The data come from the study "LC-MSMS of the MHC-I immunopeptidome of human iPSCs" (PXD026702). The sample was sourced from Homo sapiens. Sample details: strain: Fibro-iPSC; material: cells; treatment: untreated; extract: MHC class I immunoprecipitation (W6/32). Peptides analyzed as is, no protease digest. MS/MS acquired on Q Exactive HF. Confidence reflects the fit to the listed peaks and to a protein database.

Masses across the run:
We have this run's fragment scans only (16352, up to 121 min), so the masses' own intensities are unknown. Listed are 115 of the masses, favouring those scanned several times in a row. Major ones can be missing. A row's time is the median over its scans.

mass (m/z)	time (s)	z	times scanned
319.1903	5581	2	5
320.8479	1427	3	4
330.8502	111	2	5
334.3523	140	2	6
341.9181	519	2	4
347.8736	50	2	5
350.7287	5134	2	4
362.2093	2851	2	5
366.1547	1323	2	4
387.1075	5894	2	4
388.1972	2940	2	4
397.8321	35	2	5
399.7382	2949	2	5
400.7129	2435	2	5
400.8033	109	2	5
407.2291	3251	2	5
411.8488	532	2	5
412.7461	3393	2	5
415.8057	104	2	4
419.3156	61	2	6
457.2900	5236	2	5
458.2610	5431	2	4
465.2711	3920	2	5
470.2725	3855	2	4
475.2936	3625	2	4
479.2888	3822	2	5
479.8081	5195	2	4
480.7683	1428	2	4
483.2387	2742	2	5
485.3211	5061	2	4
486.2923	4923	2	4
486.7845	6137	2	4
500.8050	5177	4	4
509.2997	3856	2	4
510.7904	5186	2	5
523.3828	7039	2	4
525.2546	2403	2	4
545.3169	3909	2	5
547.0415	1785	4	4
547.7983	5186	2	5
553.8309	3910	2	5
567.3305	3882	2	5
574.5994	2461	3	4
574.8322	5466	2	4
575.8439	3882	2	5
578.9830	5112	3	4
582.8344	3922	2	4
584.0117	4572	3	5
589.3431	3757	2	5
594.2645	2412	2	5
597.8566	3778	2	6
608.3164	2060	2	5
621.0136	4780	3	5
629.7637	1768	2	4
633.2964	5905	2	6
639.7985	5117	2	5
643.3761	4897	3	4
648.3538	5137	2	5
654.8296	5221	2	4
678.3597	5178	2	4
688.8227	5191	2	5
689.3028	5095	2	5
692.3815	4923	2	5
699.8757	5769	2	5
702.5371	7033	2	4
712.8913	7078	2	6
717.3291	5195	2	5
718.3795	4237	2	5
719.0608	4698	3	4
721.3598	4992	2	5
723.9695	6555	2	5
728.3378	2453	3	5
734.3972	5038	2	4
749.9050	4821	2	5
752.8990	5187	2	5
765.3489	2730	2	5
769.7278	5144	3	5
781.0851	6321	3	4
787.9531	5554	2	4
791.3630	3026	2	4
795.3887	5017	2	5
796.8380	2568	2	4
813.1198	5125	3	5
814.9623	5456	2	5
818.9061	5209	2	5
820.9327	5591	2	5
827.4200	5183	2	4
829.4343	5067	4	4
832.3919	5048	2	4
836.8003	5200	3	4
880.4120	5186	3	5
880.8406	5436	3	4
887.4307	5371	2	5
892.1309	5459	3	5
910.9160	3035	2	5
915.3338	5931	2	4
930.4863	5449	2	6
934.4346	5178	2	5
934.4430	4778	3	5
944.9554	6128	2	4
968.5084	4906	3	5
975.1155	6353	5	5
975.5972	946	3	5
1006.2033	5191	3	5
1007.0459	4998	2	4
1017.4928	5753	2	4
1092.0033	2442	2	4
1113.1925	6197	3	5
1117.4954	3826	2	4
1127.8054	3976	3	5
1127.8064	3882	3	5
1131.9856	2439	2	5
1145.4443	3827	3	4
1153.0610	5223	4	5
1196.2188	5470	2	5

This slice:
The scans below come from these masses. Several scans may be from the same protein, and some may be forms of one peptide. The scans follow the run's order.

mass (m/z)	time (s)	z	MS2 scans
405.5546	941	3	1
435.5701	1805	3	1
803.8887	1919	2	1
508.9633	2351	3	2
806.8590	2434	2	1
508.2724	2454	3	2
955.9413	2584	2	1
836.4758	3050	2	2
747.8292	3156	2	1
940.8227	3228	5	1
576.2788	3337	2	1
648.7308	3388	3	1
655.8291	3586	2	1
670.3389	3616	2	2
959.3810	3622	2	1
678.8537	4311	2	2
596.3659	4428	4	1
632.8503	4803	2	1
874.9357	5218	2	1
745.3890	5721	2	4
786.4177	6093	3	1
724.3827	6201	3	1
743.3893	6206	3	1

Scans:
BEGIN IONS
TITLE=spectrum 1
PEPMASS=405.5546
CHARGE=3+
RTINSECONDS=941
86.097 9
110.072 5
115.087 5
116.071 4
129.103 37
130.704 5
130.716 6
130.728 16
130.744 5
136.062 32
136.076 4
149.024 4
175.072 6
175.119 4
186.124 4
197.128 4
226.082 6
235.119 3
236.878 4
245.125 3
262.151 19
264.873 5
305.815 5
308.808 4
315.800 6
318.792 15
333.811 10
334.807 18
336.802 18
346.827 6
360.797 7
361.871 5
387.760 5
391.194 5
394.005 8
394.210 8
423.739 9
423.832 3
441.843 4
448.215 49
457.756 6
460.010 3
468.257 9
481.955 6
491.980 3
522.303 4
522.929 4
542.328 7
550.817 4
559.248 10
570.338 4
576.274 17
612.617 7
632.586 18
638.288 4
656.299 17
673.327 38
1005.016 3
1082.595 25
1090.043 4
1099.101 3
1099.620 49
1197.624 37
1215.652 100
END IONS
Fragment ions: y(4)+ 448.215 | y(10)+ 1099.620 | y(6)+ 673.327 | y(10)-NH3+ 1082.595 | y(2)+ 262.151 | y(5)+ 576.274 | y(6)-NH3+ 656.299 | y(5)-NH3+ 559.248 | imm L/I 86.097 | b(5)+ 542.328 | y(8)++ 457.756 | y(3)+ 391.194 | y(1)+ 175.119 | y(2)-NH3+ 245.125
Shortlist:
1. DGKKLPQGESR | 99%
Protein: LINE-1 type transposase domain-containing protein 1 (L1TD1, Q5T7N2)

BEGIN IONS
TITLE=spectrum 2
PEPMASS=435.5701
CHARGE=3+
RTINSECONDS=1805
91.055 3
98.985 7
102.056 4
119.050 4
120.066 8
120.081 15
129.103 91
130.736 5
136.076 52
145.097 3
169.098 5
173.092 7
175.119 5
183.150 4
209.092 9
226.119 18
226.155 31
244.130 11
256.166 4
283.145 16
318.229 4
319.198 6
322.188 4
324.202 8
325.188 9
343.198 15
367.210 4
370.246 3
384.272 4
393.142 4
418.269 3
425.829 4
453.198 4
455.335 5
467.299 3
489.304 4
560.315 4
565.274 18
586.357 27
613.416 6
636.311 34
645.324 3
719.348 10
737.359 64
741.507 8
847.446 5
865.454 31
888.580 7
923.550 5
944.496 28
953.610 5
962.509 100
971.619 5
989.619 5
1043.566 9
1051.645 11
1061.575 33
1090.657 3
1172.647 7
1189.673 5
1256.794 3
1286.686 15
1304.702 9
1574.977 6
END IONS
Fragment ions: y(8)+ 962.509 | y(6)+ 737.359 | y(5)+ 636.311 | y(9)+ 1061.575 | internal-PK 226.155 | y(7)+ 865.454 | y(8)-H2O+ 944.496 | b(2)-H2O+ 226.119 | y(4)+ 565.274 | imm F 120.081 | b(3)+ 343.198 | b(2)+ 244.130 | y(6)-H2O+ 719.348 | b(3)-H2O+ 325.188 | y(9)-H2O+ 1043.566 | parent+ 1304.702 | internal-TA 173.092 | y(10)-NH3+ 1172.647 | y(10)+ 1189.673 | y(1)+ 175.119 | y(7)-H2O+ 847.446 | imm E 102.056 | y(2)+ 322.188 | internal-TA-CO 145.097
Shortlist:
1. DKVPKTAENFR | 99%
Protein: Peptidyl-prolyl cis-trans isomerase A (PPIA, P62937)

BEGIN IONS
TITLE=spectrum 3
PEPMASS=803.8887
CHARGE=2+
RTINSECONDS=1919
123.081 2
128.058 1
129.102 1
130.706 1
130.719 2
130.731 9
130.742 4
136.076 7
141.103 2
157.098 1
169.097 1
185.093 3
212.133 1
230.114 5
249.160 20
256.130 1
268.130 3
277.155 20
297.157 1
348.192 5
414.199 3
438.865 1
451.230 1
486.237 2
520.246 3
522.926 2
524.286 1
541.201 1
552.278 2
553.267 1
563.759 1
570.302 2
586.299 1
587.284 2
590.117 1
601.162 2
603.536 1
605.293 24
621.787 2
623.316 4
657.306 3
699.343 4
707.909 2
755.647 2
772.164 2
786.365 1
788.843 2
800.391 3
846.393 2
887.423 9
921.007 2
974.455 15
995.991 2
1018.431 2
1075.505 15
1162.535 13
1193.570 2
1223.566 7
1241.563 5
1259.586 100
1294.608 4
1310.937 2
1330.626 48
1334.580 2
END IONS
Fragment ions: y(12)+ 1259.586 | y(13)+ 1330.626 | a(2)+ 249.160 | b(2)+ 277.155 | y(10)+ 1075.505 | y(9)+ 974.455 | y(11)+ 1162.535 | y(8)+ 887.423 | imm Y 136.076 | b(3)+ 348.192 | y(2)+ 230.114 | y(6)+ 699.343 | y(13)-NH3++ 657.306 | y(4)+ 414.199 | y(7)+ 800.391 | internal-PS 185.093 | internal-AP-CO 141.103 | y(5)+ 570.302 | y(12)-NH3++ 621.787 | internal-AP 169.097 | internal-APS 256.130 | internal-PS-CO 157.098
Shortlist:
1. YIAPSTSSTERPSPN | 99%
Protein: Zinc finger and BTB domain-containing protein 44 (ZBTB44, Q8NCP5)

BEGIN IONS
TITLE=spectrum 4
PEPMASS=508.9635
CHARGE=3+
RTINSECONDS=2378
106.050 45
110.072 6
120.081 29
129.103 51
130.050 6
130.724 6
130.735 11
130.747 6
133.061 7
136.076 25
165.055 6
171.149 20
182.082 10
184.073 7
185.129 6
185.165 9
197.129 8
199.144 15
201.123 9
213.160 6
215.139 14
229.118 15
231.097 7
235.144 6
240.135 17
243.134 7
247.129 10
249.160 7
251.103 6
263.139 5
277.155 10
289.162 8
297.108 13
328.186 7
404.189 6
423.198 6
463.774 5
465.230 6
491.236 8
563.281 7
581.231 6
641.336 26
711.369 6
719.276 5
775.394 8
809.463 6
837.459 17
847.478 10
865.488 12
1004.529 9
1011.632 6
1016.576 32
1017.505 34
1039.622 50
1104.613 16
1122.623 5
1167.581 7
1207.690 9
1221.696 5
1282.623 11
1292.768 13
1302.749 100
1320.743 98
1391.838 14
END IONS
Fragment ions: b(13)-H2O+ 1302.749 | b(10)+ 1039.622 | y(1)+ 106.050 | a(2)+ 171.149 | b(2)+ 199.144 | b(3)+ 328.186 | a(10)+ 1011.632 | b(9)++ 463.774
Shortlist:
1. VVEKTAAARLPPSVS | 90%
Protein: Multivesicular body subunit 12A (MVB12A, Q96EY5)

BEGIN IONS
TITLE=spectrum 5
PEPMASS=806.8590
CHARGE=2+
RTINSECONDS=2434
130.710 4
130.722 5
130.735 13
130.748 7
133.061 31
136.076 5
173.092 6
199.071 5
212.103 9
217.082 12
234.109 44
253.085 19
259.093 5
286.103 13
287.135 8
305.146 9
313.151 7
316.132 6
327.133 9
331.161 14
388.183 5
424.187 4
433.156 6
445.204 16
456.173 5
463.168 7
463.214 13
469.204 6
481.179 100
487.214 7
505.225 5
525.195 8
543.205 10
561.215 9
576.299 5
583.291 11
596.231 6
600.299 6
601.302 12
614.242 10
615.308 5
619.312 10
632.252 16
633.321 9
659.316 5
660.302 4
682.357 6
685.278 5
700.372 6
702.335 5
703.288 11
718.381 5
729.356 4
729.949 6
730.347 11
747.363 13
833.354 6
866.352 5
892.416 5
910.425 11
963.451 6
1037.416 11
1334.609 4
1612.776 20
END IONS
Fragment ions: y(2)+ 234.109 | y(1)+ 133.061 | y(5)-H2O+ 445.204 | b(7)+ 632.252 | internal-GTAT 331.161 | y(5)+ 463.214 | b(3)-H2O+ 286.103 | y(8)+ 747.363 | y(2)-NH3+ 217.082 | y(9)+ 910.425 | b(8)+ 703.288 | b(11)+ 1037.416 | b(7)-H2O+ 614.242 | b(6)-H2O+ 543.205 | y(7)+ 633.321 | b(6)+ 561.215 | y(3)+ 305.146 | y(3)-H2O+ 287.135 | internal-TA 173.092 | y(10)-H2O+ 963.451 | b(4)+ 433.156 | internal-EE 259.093 | imm Y 136.076 | y(7)-H2O+ 615.308 | b(8)-H2O+ 685.278 | y(9)-H2O+ 892.416 | y(4)-H2O+ 388.183 | b(9)+ 866.352 | y(6)+ 576.299 | y(8)-H2O+ 729.356
Shortlist:
1. SSEEGAAAYNGIGTATN | 99%
Protein: Beta-1-syntrophin (SNTB1, Q13884)

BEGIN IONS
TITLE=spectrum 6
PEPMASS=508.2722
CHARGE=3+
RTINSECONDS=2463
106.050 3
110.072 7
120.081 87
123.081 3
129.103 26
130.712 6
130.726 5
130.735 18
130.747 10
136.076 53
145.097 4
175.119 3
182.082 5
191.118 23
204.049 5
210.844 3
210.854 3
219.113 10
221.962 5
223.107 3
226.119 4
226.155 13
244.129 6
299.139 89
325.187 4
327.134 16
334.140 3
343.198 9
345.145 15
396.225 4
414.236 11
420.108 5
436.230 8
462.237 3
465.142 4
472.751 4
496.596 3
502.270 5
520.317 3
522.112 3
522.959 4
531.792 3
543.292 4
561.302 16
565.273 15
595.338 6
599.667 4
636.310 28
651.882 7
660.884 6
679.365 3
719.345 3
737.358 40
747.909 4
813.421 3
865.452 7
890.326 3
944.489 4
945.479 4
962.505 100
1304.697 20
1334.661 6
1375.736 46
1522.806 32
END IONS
Against scan 2, the neutral mass is about 218.11 Da heavier. The peaks in common include scan 2's y(1)+, y(4)+, y(5)+, y(6)+, y(7)+ and y(8)+. Shifted by that mass: scan 2's b(2)+ to 462.237 (b(4)+ here), b(3)+ to 561.302 (b(5)+ here).
Fragment ions: y(8)+ 962.505 | imm F 120.081 | y(12)+ 1375.736 | y(6)+ 737.358 | parent+ 1522.806 | y(5)+ 636.310 | a(2)+ 191.118 | y(11)+ 1304.697 | b(5)+ 561.302 | y(4)+ 565.273 | internal-PK 226.155 | internal-ADKV 414.236 | b(2)+ 219.113 | internal-DKV 343.198 | y(3)+ 436.230 | y(7)+ 865.452 | internal-DK 244.129 | y(10)++ 595.338 | parent-H2O+++ 502.270 | y(8)-NH3+ 945.479 | y(8)-H2O++ 472.751 | y(8)-H2O+ 944.489 | b(5)-H2O+ 543.292 | y(1)+ 175.119 | b(4)+ 462.237 | y(12)-H2O++ 679.365 | b(4)-NH3++ 223.107 | b(3)+ 334.140 | y(6)-H2O+ 719.345
Shortlist:
1. FADKVPKTAENFR | 99%
Protein: Peptidyl-prolyl cis-trans isomerase A (PPIA, P62937)

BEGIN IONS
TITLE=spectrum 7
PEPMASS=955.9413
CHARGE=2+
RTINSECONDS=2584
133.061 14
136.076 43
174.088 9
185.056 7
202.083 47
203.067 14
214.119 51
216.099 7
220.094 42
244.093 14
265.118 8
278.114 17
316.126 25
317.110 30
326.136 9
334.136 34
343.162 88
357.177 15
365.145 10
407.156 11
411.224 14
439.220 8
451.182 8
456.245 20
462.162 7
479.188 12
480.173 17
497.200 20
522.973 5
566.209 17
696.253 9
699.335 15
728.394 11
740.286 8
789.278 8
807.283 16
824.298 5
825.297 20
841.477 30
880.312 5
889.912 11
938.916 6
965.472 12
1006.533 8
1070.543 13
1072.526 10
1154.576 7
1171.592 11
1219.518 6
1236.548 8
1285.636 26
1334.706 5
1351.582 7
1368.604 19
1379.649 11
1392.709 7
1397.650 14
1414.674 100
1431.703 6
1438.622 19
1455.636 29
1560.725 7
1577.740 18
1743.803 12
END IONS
Fragment ions: b(13)+ 1414.674 | b(3)+ 343.162 | b(2)+ 214.119 | y(2)-H2O+ 202.083 | imm Y 136.076 | y(2)+ 220.094 | y(3)+ 334.136 | y(3)-NH3+ 317.110 | b(8)+ 841.477 | y(13)+ 1455.636 | b(12)+ 1285.636 | y(3)-H2O+ 316.126 | b(4)+ 456.245 | y(4)+ 497.200 | y(13)-NH3+ 1438.622 | y(12)+ 1368.604 | b(14)+ 1577.740 | internal-YN 278.114 | y(4)-NH3+ 480.173 | internal-NEL 357.177 | b(13)-NH3++ 699.335 | y(2)-NH3+ 203.067 | y(1)+ 133.061 | internal-NE 244.093 | b(13)-NH3+ 1397.650 | b(10)+ 1070.543 | y(4)-H2O+ 479.188 | internal-NEY 407.156 | b(7)+ 728.394 | b(11)+ 1171.592 | b(16)++ 889.912 | internal-YNS 365.145 | b(3)-NH3+ 326.136 | b(4)-NH3+ 439.220 | y(6)+ 740.286 | b(14)-NH3+ 1560.725 | y(12)-NH3+ 1351.582 | internal-NT 216.099 | b(11)-NH3+ 1154.576 | y(7)-NH3+ 824.298
Shortlist:
1. VNELSGKLDNTNEYNSN | 99%
Protein: LINE-1 type transposase domain-containing protein 1 (L1TD1, Q5T7N2)

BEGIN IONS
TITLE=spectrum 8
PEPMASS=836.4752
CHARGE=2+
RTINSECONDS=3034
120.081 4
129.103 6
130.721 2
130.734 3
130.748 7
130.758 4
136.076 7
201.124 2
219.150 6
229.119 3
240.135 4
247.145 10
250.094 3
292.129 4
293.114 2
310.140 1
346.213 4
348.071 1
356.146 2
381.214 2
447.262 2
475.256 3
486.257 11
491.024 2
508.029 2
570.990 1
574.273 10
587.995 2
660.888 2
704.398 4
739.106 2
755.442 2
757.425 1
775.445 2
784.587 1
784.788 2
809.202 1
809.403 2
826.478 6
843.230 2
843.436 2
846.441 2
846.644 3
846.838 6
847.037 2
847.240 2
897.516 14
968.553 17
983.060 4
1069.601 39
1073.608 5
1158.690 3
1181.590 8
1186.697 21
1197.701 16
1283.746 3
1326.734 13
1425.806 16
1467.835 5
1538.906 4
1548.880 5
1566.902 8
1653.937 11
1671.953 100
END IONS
Compared with scan 4, this peptide measures about 147.07 Da heavier. Shifted by that mass: that scan's b(2)+ to 346.213 (b(3)+ here), b(3)+ to 475.256 (b(4)+ here), b(10)+ to 1186.697 (b(11)+ here).
Fragment ions: parent+ 1671.953 | y(11)+ 1069.601 | b(11)+ 1186.697 | y(10)+ 968.553 | y(14)+ 1425.806 | y(12)+ 1197.701 | y(9)+ 897.516 | y(13)+ 1326.734 | y(5)+ 486.257 | b(2)+ 247.145 | b(15)+ 1566.902 | a(2)+ 219.150 | y(8)+ 826.478 | b(10)+ 1073.608 | b(14)+ 1467.835 | b(15)-H2O+ 1548.880 | b(3)+ 346.213 | imm F 120.081 | b(6)+ 704.398 | a(15)+ 1538.906 | b(12)+ 1283.746 | b(4)+ 475.256 | internal-VE 229.119 | internal-PPSV 381.214 | internal-VE-CO 201.124 | y(7)+ 755.442 | a(4)+ 447.262 | b(7)-H2O+ 757.425
Shortlist:
1. FVVEKTAAARLPPSVS | 99%
Protein: Multivesicular body subunit 12A (MVB12A, Q96EY5)

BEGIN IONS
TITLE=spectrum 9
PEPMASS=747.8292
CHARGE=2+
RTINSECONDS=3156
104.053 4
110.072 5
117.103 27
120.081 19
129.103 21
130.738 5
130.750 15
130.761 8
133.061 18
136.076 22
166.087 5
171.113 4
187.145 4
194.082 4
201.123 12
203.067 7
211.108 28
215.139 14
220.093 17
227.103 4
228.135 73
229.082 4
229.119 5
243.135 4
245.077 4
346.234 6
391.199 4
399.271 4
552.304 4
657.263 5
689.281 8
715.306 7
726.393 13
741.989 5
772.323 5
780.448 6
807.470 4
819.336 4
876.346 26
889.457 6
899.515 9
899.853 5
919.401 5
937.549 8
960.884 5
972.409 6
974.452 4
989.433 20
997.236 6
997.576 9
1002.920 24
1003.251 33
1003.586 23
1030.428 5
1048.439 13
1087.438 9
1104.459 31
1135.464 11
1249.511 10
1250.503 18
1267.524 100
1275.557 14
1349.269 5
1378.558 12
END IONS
Fragment ions: y(11)+ 1267.524 | b(2)+ 228.135 | y(10)+ 1104.459 | b(2)-NH3+ 211.108 | y(8)+ 876.346 | imm Y 136.076 | y(9)+ 989.433 | imm F 120.081 | y(11)-NH3+ 1250.503 | y(1)+ 133.061 | y(2)+ 220.093 | b(11)+ 1275.557 | y(12)-NH3+ 1378.558 | internal-DL-CO 201.123 | y(11)-H2O+ 1249.511 | y(10)-NH3+ 1087.438 | y(2)-NH3+ 203.067 | y(9)-NH3+ 972.409 | imm H 110.072 | internal-DL 229.119 | b(3)+ 391.199 | y(7)+ 819.336 | internal-LG 171.113
Shortlist:
1. VQYDLGEHGFESN | 99%
Protein: Zinc finger and BTB domain-containing protein 44 (ZBTB44, Q8NCP5)

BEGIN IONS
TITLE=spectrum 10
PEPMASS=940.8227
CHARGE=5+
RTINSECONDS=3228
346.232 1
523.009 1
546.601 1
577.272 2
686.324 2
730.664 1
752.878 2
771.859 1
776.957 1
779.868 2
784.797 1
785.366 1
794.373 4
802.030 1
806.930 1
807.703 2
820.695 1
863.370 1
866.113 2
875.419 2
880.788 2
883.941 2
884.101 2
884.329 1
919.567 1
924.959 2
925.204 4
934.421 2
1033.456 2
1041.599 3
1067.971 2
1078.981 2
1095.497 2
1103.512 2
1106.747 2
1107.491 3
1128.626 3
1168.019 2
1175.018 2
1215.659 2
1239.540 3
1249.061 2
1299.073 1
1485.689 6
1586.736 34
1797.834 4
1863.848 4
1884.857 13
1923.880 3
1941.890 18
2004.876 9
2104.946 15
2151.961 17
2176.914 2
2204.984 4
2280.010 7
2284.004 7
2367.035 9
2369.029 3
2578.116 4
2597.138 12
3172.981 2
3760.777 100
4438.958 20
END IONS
Fragment ions: no ion series assigned
Shortlist: no reliable match

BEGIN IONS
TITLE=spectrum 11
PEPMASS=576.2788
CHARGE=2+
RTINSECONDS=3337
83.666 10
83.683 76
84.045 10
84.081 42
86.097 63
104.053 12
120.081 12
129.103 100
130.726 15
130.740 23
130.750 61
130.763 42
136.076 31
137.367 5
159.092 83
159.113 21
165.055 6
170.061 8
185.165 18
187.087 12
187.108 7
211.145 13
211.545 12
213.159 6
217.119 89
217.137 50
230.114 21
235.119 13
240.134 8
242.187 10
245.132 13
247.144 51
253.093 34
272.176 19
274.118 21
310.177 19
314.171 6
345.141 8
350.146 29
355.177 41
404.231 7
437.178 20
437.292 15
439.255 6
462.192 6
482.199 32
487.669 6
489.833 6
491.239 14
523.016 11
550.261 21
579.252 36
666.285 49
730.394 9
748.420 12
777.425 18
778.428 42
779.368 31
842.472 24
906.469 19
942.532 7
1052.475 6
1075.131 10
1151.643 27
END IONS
Fragment ions: imm W 159.092 | imm L/I 86.097 | y(6)+ 666.285 | b(3)-H2O+ 355.177 | y(5)+ 579.252 | y(4)+ 482.199 | y(7)+ 779.368 | internal-PHD 350.146 | y(2)+ 230.114 | a(2)+ 159.113 | internal-SPHD 437.178 | y(3)+ 345.141 | b(2)+ 187.108 | y(9)+ 1052.475
Shortlist:
1. VSWLSPHDPN | 99%
Protein: Polyglutamine-binding protein 1 (PQBP1, O60828)

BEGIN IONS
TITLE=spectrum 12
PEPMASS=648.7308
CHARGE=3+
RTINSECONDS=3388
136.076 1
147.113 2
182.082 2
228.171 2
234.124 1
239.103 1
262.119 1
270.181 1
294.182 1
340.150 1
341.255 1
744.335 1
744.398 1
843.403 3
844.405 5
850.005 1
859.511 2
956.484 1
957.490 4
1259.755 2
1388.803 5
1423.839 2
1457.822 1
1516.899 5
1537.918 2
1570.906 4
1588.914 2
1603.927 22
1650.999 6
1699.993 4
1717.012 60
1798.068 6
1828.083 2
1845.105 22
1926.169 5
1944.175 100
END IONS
Fragment ions: parent+ 1944.175 | y(14)+ 1717.012 | y(13)+ 1603.927 | y(15)+ 1845.105 | b(14)+ 1650.999 | b(15)+ 1798.068 | y(12)+ 1516.899 | y(11)+ 1388.803 | y(14)-NH3+ 1699.993 | b(2)+ 228.171 | y(15)-NH3+ 1828.083 | b(13)+ 1537.918 | y(10)+ 1259.755 | y(1)+ 147.113 | y(2)+ 294.182 | y(14)-H2O++ 850.005 | b(3)+ 341.255 | b(5)-NH3++ 270.181
Shortlist:
1. VKLSKEAKQRLQQLFK | 99%
Protein: Mitochondrial import receptor subunit TOM7 homolog (TOMM7, Q9P0U1)

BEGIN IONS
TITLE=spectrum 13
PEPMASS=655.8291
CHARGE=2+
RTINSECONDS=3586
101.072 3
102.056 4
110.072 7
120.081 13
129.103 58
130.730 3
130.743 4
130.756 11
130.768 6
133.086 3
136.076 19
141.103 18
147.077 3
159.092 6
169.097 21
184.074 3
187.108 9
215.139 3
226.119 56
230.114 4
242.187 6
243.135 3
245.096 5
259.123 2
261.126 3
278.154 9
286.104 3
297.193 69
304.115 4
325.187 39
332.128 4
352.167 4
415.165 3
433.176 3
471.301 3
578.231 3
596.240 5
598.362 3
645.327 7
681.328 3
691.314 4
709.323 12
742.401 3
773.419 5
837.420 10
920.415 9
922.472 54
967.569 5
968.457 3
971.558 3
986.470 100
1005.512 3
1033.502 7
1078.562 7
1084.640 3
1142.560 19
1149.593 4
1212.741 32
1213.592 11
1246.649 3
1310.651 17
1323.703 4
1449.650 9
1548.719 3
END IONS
Fragment ions: y(8)+ 986.470 | a(4)+ 297.193 | b(3)+ 226.119 | y(8)-CH4SO+ 922.472 | b(4)+ 325.187 | b(2)+ 169.097 | imm Y 136.076 | y(10)+ 1142.560 | a(2)+ 141.103 | parent+ 1310.651 | internal-PM(ox)STYL 709.323 | y(11)+ 1213.592 | y(2)+ 278.154 | b(9)+ 920.415 | b(10)+ 1033.502 | y(10)-CH4SO+ 1078.562 | internal-LK 242.187 | internal-PM(ox)STY 596.240 | internal-PM(ox) 245.096 | y(11)-CH4SO+ 1149.593 | internal-PM(ox)S 332.128 | y(2)-NH3+ 261.126 | y(8)-H2O+ 968.457 | a(10)+ 1005.512 | internal-PM(ox)ST 433.176
Shortlist:
1. PAGVPM(ox)STYLKM | 99%
Protein: Ubiquinol-cytochrome c reductase complex assembly factor 6 (UQCC6, Q69YU5)

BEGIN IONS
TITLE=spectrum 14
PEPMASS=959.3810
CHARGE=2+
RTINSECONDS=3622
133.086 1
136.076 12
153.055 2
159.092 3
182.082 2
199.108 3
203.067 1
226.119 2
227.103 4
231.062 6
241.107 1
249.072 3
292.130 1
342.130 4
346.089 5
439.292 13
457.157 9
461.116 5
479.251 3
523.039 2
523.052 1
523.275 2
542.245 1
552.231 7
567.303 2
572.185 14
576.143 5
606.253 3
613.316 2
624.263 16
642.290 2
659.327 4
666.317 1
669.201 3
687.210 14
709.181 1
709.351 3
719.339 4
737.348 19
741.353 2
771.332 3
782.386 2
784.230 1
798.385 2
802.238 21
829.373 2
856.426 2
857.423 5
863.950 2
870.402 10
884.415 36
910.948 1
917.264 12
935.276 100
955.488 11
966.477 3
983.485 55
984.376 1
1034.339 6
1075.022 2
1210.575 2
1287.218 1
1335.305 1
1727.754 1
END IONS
Fragment ions: y(8)+ 935.276 | b(8)+ 983.485 | b(7)+ 884.415 | b(6)+ 737.348 | b(5)+ 624.263 | internal-PEDDDD 687.210 | internal-PEDDD 572.185 | y(8)-H2O+ 917.264 | a(8)+ 955.488 | internal-PEDD 457.157 | y(9)+ 1034.339 | y(2)-H2O+ 231.062 | y(3)-H2O+ 346.089 | y(5)-H2O+ 576.143 | y(4)-H2O+ 461.116 | internal-PED 342.130 | internal-PE 227.103 | b(6)-H2O+ 719.339 | a(6)+ 709.351 | b(5)-H2O+ 606.253 | y(2)+ 249.072 | internal-PE-CO 199.108 | a(7)+ 856.426 | y(6)+ 709.181
Shortlist:
1. LEEHDIFVPEDDDDDD | 90%
Protein: Essential MCU regulator, mitochondrial (SMDT1, Q9H4I9)

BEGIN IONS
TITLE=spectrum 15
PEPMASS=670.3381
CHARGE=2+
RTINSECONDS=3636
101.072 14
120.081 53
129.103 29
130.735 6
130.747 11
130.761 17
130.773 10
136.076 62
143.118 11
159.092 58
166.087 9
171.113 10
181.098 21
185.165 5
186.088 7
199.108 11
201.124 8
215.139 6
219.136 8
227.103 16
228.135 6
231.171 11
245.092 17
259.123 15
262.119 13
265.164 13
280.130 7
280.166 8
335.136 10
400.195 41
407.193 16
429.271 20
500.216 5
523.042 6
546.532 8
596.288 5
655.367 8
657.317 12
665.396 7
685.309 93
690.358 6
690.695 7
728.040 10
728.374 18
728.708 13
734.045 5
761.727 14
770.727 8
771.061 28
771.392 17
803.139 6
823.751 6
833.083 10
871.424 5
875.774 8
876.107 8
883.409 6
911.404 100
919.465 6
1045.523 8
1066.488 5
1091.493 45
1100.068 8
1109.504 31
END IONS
Fragment ions: b(9)+ 911.404 | b(7)+ 685.309 | b(11)-H2O+ 1091.493 | b(4)+ 400.195 | b(11)+ 1109.504 | y(4)+ 429.271 | a(7)+ 657.317 | y(2)+ 231.171 | y(6)+ 655.367 | a(9)+ 883.409
Shortlist:
1. RGADPGMPEPTVL | 90%
Protein: Mitochondrial import receptor subunit TOM7 homolog (TOMM7, Q9P0U1)

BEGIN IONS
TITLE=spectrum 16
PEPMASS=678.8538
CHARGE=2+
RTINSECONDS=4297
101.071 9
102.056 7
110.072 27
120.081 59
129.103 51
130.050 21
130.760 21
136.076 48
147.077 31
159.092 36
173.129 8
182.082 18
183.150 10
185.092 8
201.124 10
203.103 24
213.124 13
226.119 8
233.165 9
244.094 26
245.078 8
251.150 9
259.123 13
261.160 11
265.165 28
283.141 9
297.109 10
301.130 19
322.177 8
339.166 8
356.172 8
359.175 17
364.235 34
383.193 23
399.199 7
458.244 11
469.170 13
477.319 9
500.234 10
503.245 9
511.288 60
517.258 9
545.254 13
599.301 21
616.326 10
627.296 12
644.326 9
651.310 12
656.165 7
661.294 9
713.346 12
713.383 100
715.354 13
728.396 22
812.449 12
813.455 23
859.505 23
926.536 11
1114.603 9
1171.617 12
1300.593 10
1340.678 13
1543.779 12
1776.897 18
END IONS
Fragment ions: y(7)+ 713.383 | internal-PIGDK 511.288 | imm W 159.092 | y(2)+ 203.103 | internal-PIGD 383.193 | y(6)-NH3+ 599.301 | b(3)+ 301.130 | internal-GGML 359.175 | b(5)+ 545.254 | y(8)+ 812.449 | y(6)+ 616.326 | b(6)+ 644.326 | y(5)+ 503.245 | a(5)+ 517.258 | y(2)-H2O+ 185.092
Shortlist:
1. WGGMLVPIGDKPS | 99%
Protein: Sorting and assembly machinery component 50 homolog (SAMM50, Q9Y512)

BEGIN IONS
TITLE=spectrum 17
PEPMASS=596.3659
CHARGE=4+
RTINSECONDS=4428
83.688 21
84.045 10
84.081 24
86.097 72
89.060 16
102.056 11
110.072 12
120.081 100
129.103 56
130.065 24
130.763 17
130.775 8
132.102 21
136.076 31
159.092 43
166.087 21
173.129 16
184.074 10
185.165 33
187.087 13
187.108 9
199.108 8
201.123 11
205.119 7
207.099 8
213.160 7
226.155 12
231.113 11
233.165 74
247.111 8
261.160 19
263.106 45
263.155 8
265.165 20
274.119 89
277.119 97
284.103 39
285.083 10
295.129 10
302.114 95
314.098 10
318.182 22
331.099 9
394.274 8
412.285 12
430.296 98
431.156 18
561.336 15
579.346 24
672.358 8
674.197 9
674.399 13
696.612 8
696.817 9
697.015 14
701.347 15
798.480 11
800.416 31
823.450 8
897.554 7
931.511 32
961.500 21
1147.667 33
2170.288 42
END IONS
Fragment ions: imm F 120.081 | imm L/I 86.097 | y(20)+ 2170.288 | y(10)+ 1147.667 | a(2)+ 185.165 | imm K-NH3 84.081 | y(6)-H2O+ 674.399 | y(7)+ 823.450 | b(9)+ 897.554 | b(2)+ 213.160
Shortlist:
1. VIVTRSGAILPKPVKMSFGLLR | 60%
2. something unlisted | 40%
Protein: Essential MCU regulator, mitochondrial (SMDT1, Q9H4I9), if the peptide is right

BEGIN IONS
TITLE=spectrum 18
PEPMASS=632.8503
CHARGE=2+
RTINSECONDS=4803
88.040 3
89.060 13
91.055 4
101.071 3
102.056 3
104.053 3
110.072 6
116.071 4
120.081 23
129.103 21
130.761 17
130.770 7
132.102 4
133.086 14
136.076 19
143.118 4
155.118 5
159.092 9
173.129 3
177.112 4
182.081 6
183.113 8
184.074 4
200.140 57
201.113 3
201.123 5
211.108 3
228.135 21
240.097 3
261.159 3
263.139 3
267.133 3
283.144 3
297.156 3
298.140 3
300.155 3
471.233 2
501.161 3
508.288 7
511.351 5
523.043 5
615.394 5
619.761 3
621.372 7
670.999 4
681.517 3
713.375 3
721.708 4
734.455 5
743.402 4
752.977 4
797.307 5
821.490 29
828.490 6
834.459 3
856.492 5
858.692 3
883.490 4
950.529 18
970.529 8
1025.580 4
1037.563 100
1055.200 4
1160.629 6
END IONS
Fragment ions: y(9)+ 1037.563 | a(2)+ 200.140 | y(7)+ 821.490 | b(2)+ 228.135 | imm Y 136.076 | y(8)+ 950.529 | internal-LS-H2O 183.113 | b(9)+ 970.529 | y(4)+ 508.288 | y(5)+ 621.372 | y(1)+ 182.081 | internal-LS 201.123 | y(6)+ 734.455 | b(3)-H2O+ 297.156 | b(2)-NH3+ 211.108 | internal-LS-CO 173.129 | imm E 102.056 | b(3)-NH3+ 298.140
Shortlist:
1. NLSESLLRGIY | 99%
Protein: Eukaryotic initiation factor 4A-I (EIF4A1, P60842)

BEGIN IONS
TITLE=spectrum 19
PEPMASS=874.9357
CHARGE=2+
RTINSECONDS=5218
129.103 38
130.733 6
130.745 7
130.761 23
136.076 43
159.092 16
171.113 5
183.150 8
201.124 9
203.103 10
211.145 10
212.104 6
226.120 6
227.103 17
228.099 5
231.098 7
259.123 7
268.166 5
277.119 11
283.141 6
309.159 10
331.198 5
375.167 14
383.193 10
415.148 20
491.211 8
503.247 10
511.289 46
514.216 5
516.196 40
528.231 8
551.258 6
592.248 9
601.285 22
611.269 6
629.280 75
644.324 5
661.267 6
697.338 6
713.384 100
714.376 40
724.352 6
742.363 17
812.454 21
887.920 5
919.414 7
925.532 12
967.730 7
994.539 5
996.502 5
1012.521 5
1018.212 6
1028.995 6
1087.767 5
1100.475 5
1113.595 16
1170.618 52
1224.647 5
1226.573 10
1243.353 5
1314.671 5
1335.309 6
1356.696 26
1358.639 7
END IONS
Compared with scan 16, this peptide measures about 392.16 Da heavier. Recurring here: that scan's y(2)+, y(5)+, y(7)+ and y(8)+.
Fragment ions: y(7)+ 713.384 | y(12)+ 1170.618 | internal-PIGDK 511.289 | y(13)+ 1356.696 | y(8)+ 812.454 | y(11)+ 1113.595 | imm W 159.092 | b(4)-H2O+ 375.167 | y(9)+ 925.532 | y(2)+ 203.103 | internal-PIGD 383.193 | y(5)+ 503.247 | b(9)-H2O+ 919.414 | y(3)+ 331.198 | internal-PIG 268.166 | b(3)-H2O+ 228.099
Shortlist:
1. SASFWGGMLVPIGDKPS | 99%
Protein: Sorting and assembly machinery component 50 homolog (SAMM50, Q9Y512)

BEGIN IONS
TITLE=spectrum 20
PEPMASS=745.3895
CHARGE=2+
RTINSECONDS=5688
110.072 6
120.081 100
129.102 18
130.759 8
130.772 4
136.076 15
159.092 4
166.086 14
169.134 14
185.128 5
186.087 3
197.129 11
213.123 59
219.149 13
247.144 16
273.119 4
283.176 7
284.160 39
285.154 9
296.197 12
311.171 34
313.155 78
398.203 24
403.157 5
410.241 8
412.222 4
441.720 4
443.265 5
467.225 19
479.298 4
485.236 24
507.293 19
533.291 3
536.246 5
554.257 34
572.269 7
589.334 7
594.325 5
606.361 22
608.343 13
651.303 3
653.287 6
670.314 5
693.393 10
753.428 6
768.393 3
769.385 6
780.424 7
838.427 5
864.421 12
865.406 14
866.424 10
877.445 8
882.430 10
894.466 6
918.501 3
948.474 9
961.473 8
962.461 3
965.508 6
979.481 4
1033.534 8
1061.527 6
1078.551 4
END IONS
Fragment ions: imm F 120.081 | y(2)+ 313.155 | b(2)+ 213.123 | b(3)+ 284.160 | b(6)-H2O+ 554.257 | internal-PVN 311.171 | b(4)+ 398.203 | b(5)+ 485.236 | internal-PVNPVV 606.361 | internal-PVNPV 507.293 | b(5)-H2O+ 467.225 | internal-VF 247.144 | internal-PV-CO 169.134 | b(9)-NH3+ 865.406 | y(1)+ 166.086 | internal-VF-CO 219.149 | y(5)+ 608.343 | b(9)-H2O+ 864.421 | internal-PVV 296.197 | internal-PV 197.129 | b(9)+ 882.430 | internal-VAN 285.154 | internal-VNPV 410.241 | b(10)-H2O+ 961.473 | b(6)+ 572.269 | b(11)-NH3+ 1061.527 | internal-PVVF 443.265 | a(2)+ 185.128 | b(11)+ 1078.551 | b(10)+ 979.481 | internal-ANS 273.119 | y(3)+ 412.222 | y(8)+ 918.501 | b(10)-NH3+ 962.461 | b(7)-H2O+ 651.303 | internal-AN 186.087 | b(8)+ 768.393
Shortlist:
1. (ac)-AVANSSPVNPVVFF | 99%
Protein: Peptidyl-prolyl cis-trans isomerase H (PPIH, O43447)

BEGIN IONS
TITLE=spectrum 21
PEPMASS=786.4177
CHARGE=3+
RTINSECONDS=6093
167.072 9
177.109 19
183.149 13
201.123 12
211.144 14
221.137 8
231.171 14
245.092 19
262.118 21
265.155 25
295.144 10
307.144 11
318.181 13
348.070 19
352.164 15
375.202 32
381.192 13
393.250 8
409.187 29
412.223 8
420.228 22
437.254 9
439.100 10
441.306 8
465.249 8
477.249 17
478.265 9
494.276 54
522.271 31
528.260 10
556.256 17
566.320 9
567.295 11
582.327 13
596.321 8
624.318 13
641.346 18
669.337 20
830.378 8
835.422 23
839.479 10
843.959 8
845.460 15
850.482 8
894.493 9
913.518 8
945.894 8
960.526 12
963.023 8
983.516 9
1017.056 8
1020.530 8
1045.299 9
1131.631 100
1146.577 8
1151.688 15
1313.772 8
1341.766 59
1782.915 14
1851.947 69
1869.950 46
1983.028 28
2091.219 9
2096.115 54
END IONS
Fragment ions: b(18)-H2O+ 1851.947 | b(20)+ 2096.115 | b(18)+ 1869.950 | y(3)+ 375.202 | b(19)+ 1983.028 | b(16)++ 835.422 | y(2)+ 262.118 | b(8)+ 845.460 | b(17)+ 1782.915 | b(3)+ 318.181 | b(11)+ 1146.577 | y(19)++ 1020.530
Shortlist:
1. LGFKRGADPGM(ox)PEPTVLSLLWG | 90%
Protein: Mitochondrial import receptor subunit TOM7 homolog (TOMM7, Q9P0U1)

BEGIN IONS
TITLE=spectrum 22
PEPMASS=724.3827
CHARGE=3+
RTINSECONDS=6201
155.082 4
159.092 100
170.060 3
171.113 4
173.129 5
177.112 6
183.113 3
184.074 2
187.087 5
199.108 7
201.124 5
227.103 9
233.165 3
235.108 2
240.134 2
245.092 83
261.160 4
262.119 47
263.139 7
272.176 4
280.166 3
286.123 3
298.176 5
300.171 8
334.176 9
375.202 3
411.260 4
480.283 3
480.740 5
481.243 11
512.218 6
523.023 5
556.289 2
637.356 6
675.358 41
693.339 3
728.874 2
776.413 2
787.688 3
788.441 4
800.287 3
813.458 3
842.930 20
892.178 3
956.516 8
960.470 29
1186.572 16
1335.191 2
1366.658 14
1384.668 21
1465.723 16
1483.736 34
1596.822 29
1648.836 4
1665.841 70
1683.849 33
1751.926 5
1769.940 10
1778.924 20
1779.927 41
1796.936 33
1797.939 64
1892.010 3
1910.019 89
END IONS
Compared with scan 21, this peptide measures about 186.10 Da lighter. Shared peaks include that scan's y(2)+ and y(3)+. Moved by the same mass: scan 21's b(11)+ to 960.470 (b(9)+ here), b(17)+ to 1596.822 (b(15)+ here), b(18)+ to 1683.849 (b(16)+ here), b(19)+ to 1796.936 (b(17)+ here), b(20)+ to 1910.019 (b(18)+ here).
Fragment ions: imm W 159.092 | b(18)+ 1910.019 | b(16)-H2O+ 1665.841 | b(17)+ isotope 1797.939 | y(2)+ 262.119 | b(17)-H2O+ isotope 1779.927 | b(6)+ 675.358 | b(14)+ 1483.736 | b(16)+ 1683.849 | b(17)+ 1796.936 | b(9)+ 960.470 | b(15)+ 1596.822 | b(13)+ 1384.668 | b(17)-H2O+ 1778.924 | b(14)-H2O+ 1465.723 | b(11)+ 1186.572 | b(13)-H2O+ 1366.658 | internal-PE 227.103 | internal-LW 300.171 | internal-PT 199.108 | internal-PGMPE 512.218 | internal-PEPTVL 637.356 | internal-PTV 298.176 | internal-TV 201.124 | internal-TV-CO 173.129 | b(9)++ 480.740 | internal-PG 155.082 | internal-LW-CO 272.176 | internal-PT-CO 171.113 | internal-PTVL 411.260 | internal-TV-H2O 183.113 | y(3)+ 375.202 | internal-PTV-H2O 280.166 | internal-PGM 286.123 | b(18)-H2O+ 1892.010
Shortlist:
1. FKRGADPGMPEPTVLSLLWG | 90%
Protein: Mitochondrial import receptor subunit TOM7 homolog (TOMM7, Q9P0U1)

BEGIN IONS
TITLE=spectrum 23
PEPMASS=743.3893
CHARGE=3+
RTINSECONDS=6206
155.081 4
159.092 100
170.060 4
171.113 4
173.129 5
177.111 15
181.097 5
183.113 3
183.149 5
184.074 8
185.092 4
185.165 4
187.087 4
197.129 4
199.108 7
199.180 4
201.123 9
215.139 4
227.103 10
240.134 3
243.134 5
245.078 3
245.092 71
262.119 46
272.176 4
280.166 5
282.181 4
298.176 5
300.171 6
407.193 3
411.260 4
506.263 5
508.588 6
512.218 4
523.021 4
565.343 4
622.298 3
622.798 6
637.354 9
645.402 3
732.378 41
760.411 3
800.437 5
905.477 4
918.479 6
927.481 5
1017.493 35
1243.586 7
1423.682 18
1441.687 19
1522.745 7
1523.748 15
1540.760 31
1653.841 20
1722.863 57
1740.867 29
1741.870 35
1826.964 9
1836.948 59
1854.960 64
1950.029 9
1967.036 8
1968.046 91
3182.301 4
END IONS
Compared with scan 22, the neutral mass is about 57.02 Da heavier. The peaks in common include scan 22's y(2)+. Moved by the same mass: scan 22's b(6)+ to 732.378 (b(7)+ here), b(9)+ to 1017.493 (b(10)+ here), b(11)+ to 1243.586 (b(12)+ here), b(13)+ to 1441.687 (b(14)+ here), b(14)+ to 1540.760 (b(15)+ here).
Fragment ions: imm W 159.092 | b(17)-H2O+ 1722.863 | y(2)+ 262.119 | b(7)+ 732.378 | b(10)+ 1017.493 | b(17)+ isotope 1741.870 | b(15)+ 1540.760 | b(17)+ 1740.867 | b(16)+ 1653.841 | b(14)+ 1441.687 | b(14)-H2O+ 1423.682 | internal-PE 227.103 | internal-TV 201.123 | internal-PEPTVL 637.354 | b(19)-NH3+ 1950.029 | b(19)+ 1967.036 | b(15)-H2O+ 1522.745 | internal-PT 199.108 | b(12)+ 1243.586 | b(6)-H2O++ 300.171 | b(18)-H2O++ 918.479 | internal-TV-CO 173.129 | internal-PTV 298.176 | internal-PTV-H2O 280.166 | b(18)++ 927.481 | internal-PT-H2O 181.097 | internal-PGMPE 512.218 | b(2)-H2O+ 187.087 | internal-PTVL 411.260 | internal-PG 155.081 | internal-PT-CO 171.113 | internal-TV-H2O 183.113 | b(12)++ 622.298
Shortlist:
1. GFKRGADPGMPEPTVLSLLWG | 90%
Protein: Mitochondrial import receptor subunit TOM7 homolog (TOMM7, Q9P0U1)

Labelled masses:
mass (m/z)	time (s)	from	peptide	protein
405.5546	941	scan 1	DGKKLPQGESR	L1TD1
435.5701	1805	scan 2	DKVPKTAENFR	PPIA
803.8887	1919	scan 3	YIAPSTSSTERPSPN	ZBTB44
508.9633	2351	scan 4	VVEKTAAARLPPSVS	MVB12A
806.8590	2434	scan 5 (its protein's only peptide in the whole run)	SSEEGAAAYNGIGTATN	SNTB1 (rests on one peptide)
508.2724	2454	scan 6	FADKVPKTAENFR	PPIA
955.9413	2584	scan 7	VNELSGKLDNTNEYNSN	L1TD1
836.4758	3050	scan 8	FVVEKTAAARLPPSVS	MVB12A
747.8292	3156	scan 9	VQYDLGEHGFESN	ZBTB44
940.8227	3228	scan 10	unknown	-
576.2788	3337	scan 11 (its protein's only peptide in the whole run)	VSWLSPHDPN	PQBP1 (rests on one peptide)
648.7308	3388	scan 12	VKLSKEAKQRLQQLFK	TOMM7
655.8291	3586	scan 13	PAGVPM(ox)STYLKM	UQCC6
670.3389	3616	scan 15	RGADPGMPEPTVL	TOMM7
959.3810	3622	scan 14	LEEHDIFVPEDDDDDD	SMDT1
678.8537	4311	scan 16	WGGMLVPIGDKPS	SAMM50
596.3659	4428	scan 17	VIVTRSGAILPKPVKMSFGLLR (uncertain)	SMDT1, if the peptide is right
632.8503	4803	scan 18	NLSESLLRGIY	EIF4A1
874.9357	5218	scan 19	SASFWGGMLVPIGDKPS	SAMM50
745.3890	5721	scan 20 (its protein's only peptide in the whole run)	(ac)-AVANSSPVNPVVFF	PPIH (rests on one peptide)
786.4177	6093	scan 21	LGFKRGADPGM(ox)PEPTVLSLLWG	TOMM7
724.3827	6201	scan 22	FKRGADPGMPEPTVLSLLWG	TOMM7
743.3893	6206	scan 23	GFKRGADPGMPEPTVLSLLWG	TOMM7

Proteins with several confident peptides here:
- Scans 1 and 7: 2 peptides of LINE-1 type transposase domain-containing protein 1 (L1TD1, Q5T7N2). These scans cover residues 139-166 of its 865 residues.
- Scans 2 and 6: 2 peptides of Peptidyl-prolyl cis-trans isomerase A (PPIA, P62937). These scans cover residues 25-37 of its 165 residues.
- Scans 3 and 9: 2 peptides of Zinc finger and BTB domain-containing protein 44 (ZBTB44, Q8NCP5). These scans cover residues 379-393 and 540-552 of its 570 residues.
- Scans 4 and 8: 2 peptides of Multivesicular body subunit 12A (MVB12A, Q96EY5). These scans cover residues 258-273 of its 273 residues.
- Scans 12, 15, 21, 22 and 23: 5 peptides of Mitochondrial import receptor subunit TOM7 homolog (TOMM7, Q9P0U1). These scans cover residues 2-17 and 34-55 of its 55 residues.
- Scans 16 and 19: 2 peptides of Sorting and assembly machinery component 50 homolog (SAMM50, Q9Y512). These scans cover residues 315-331 of its 469 residues.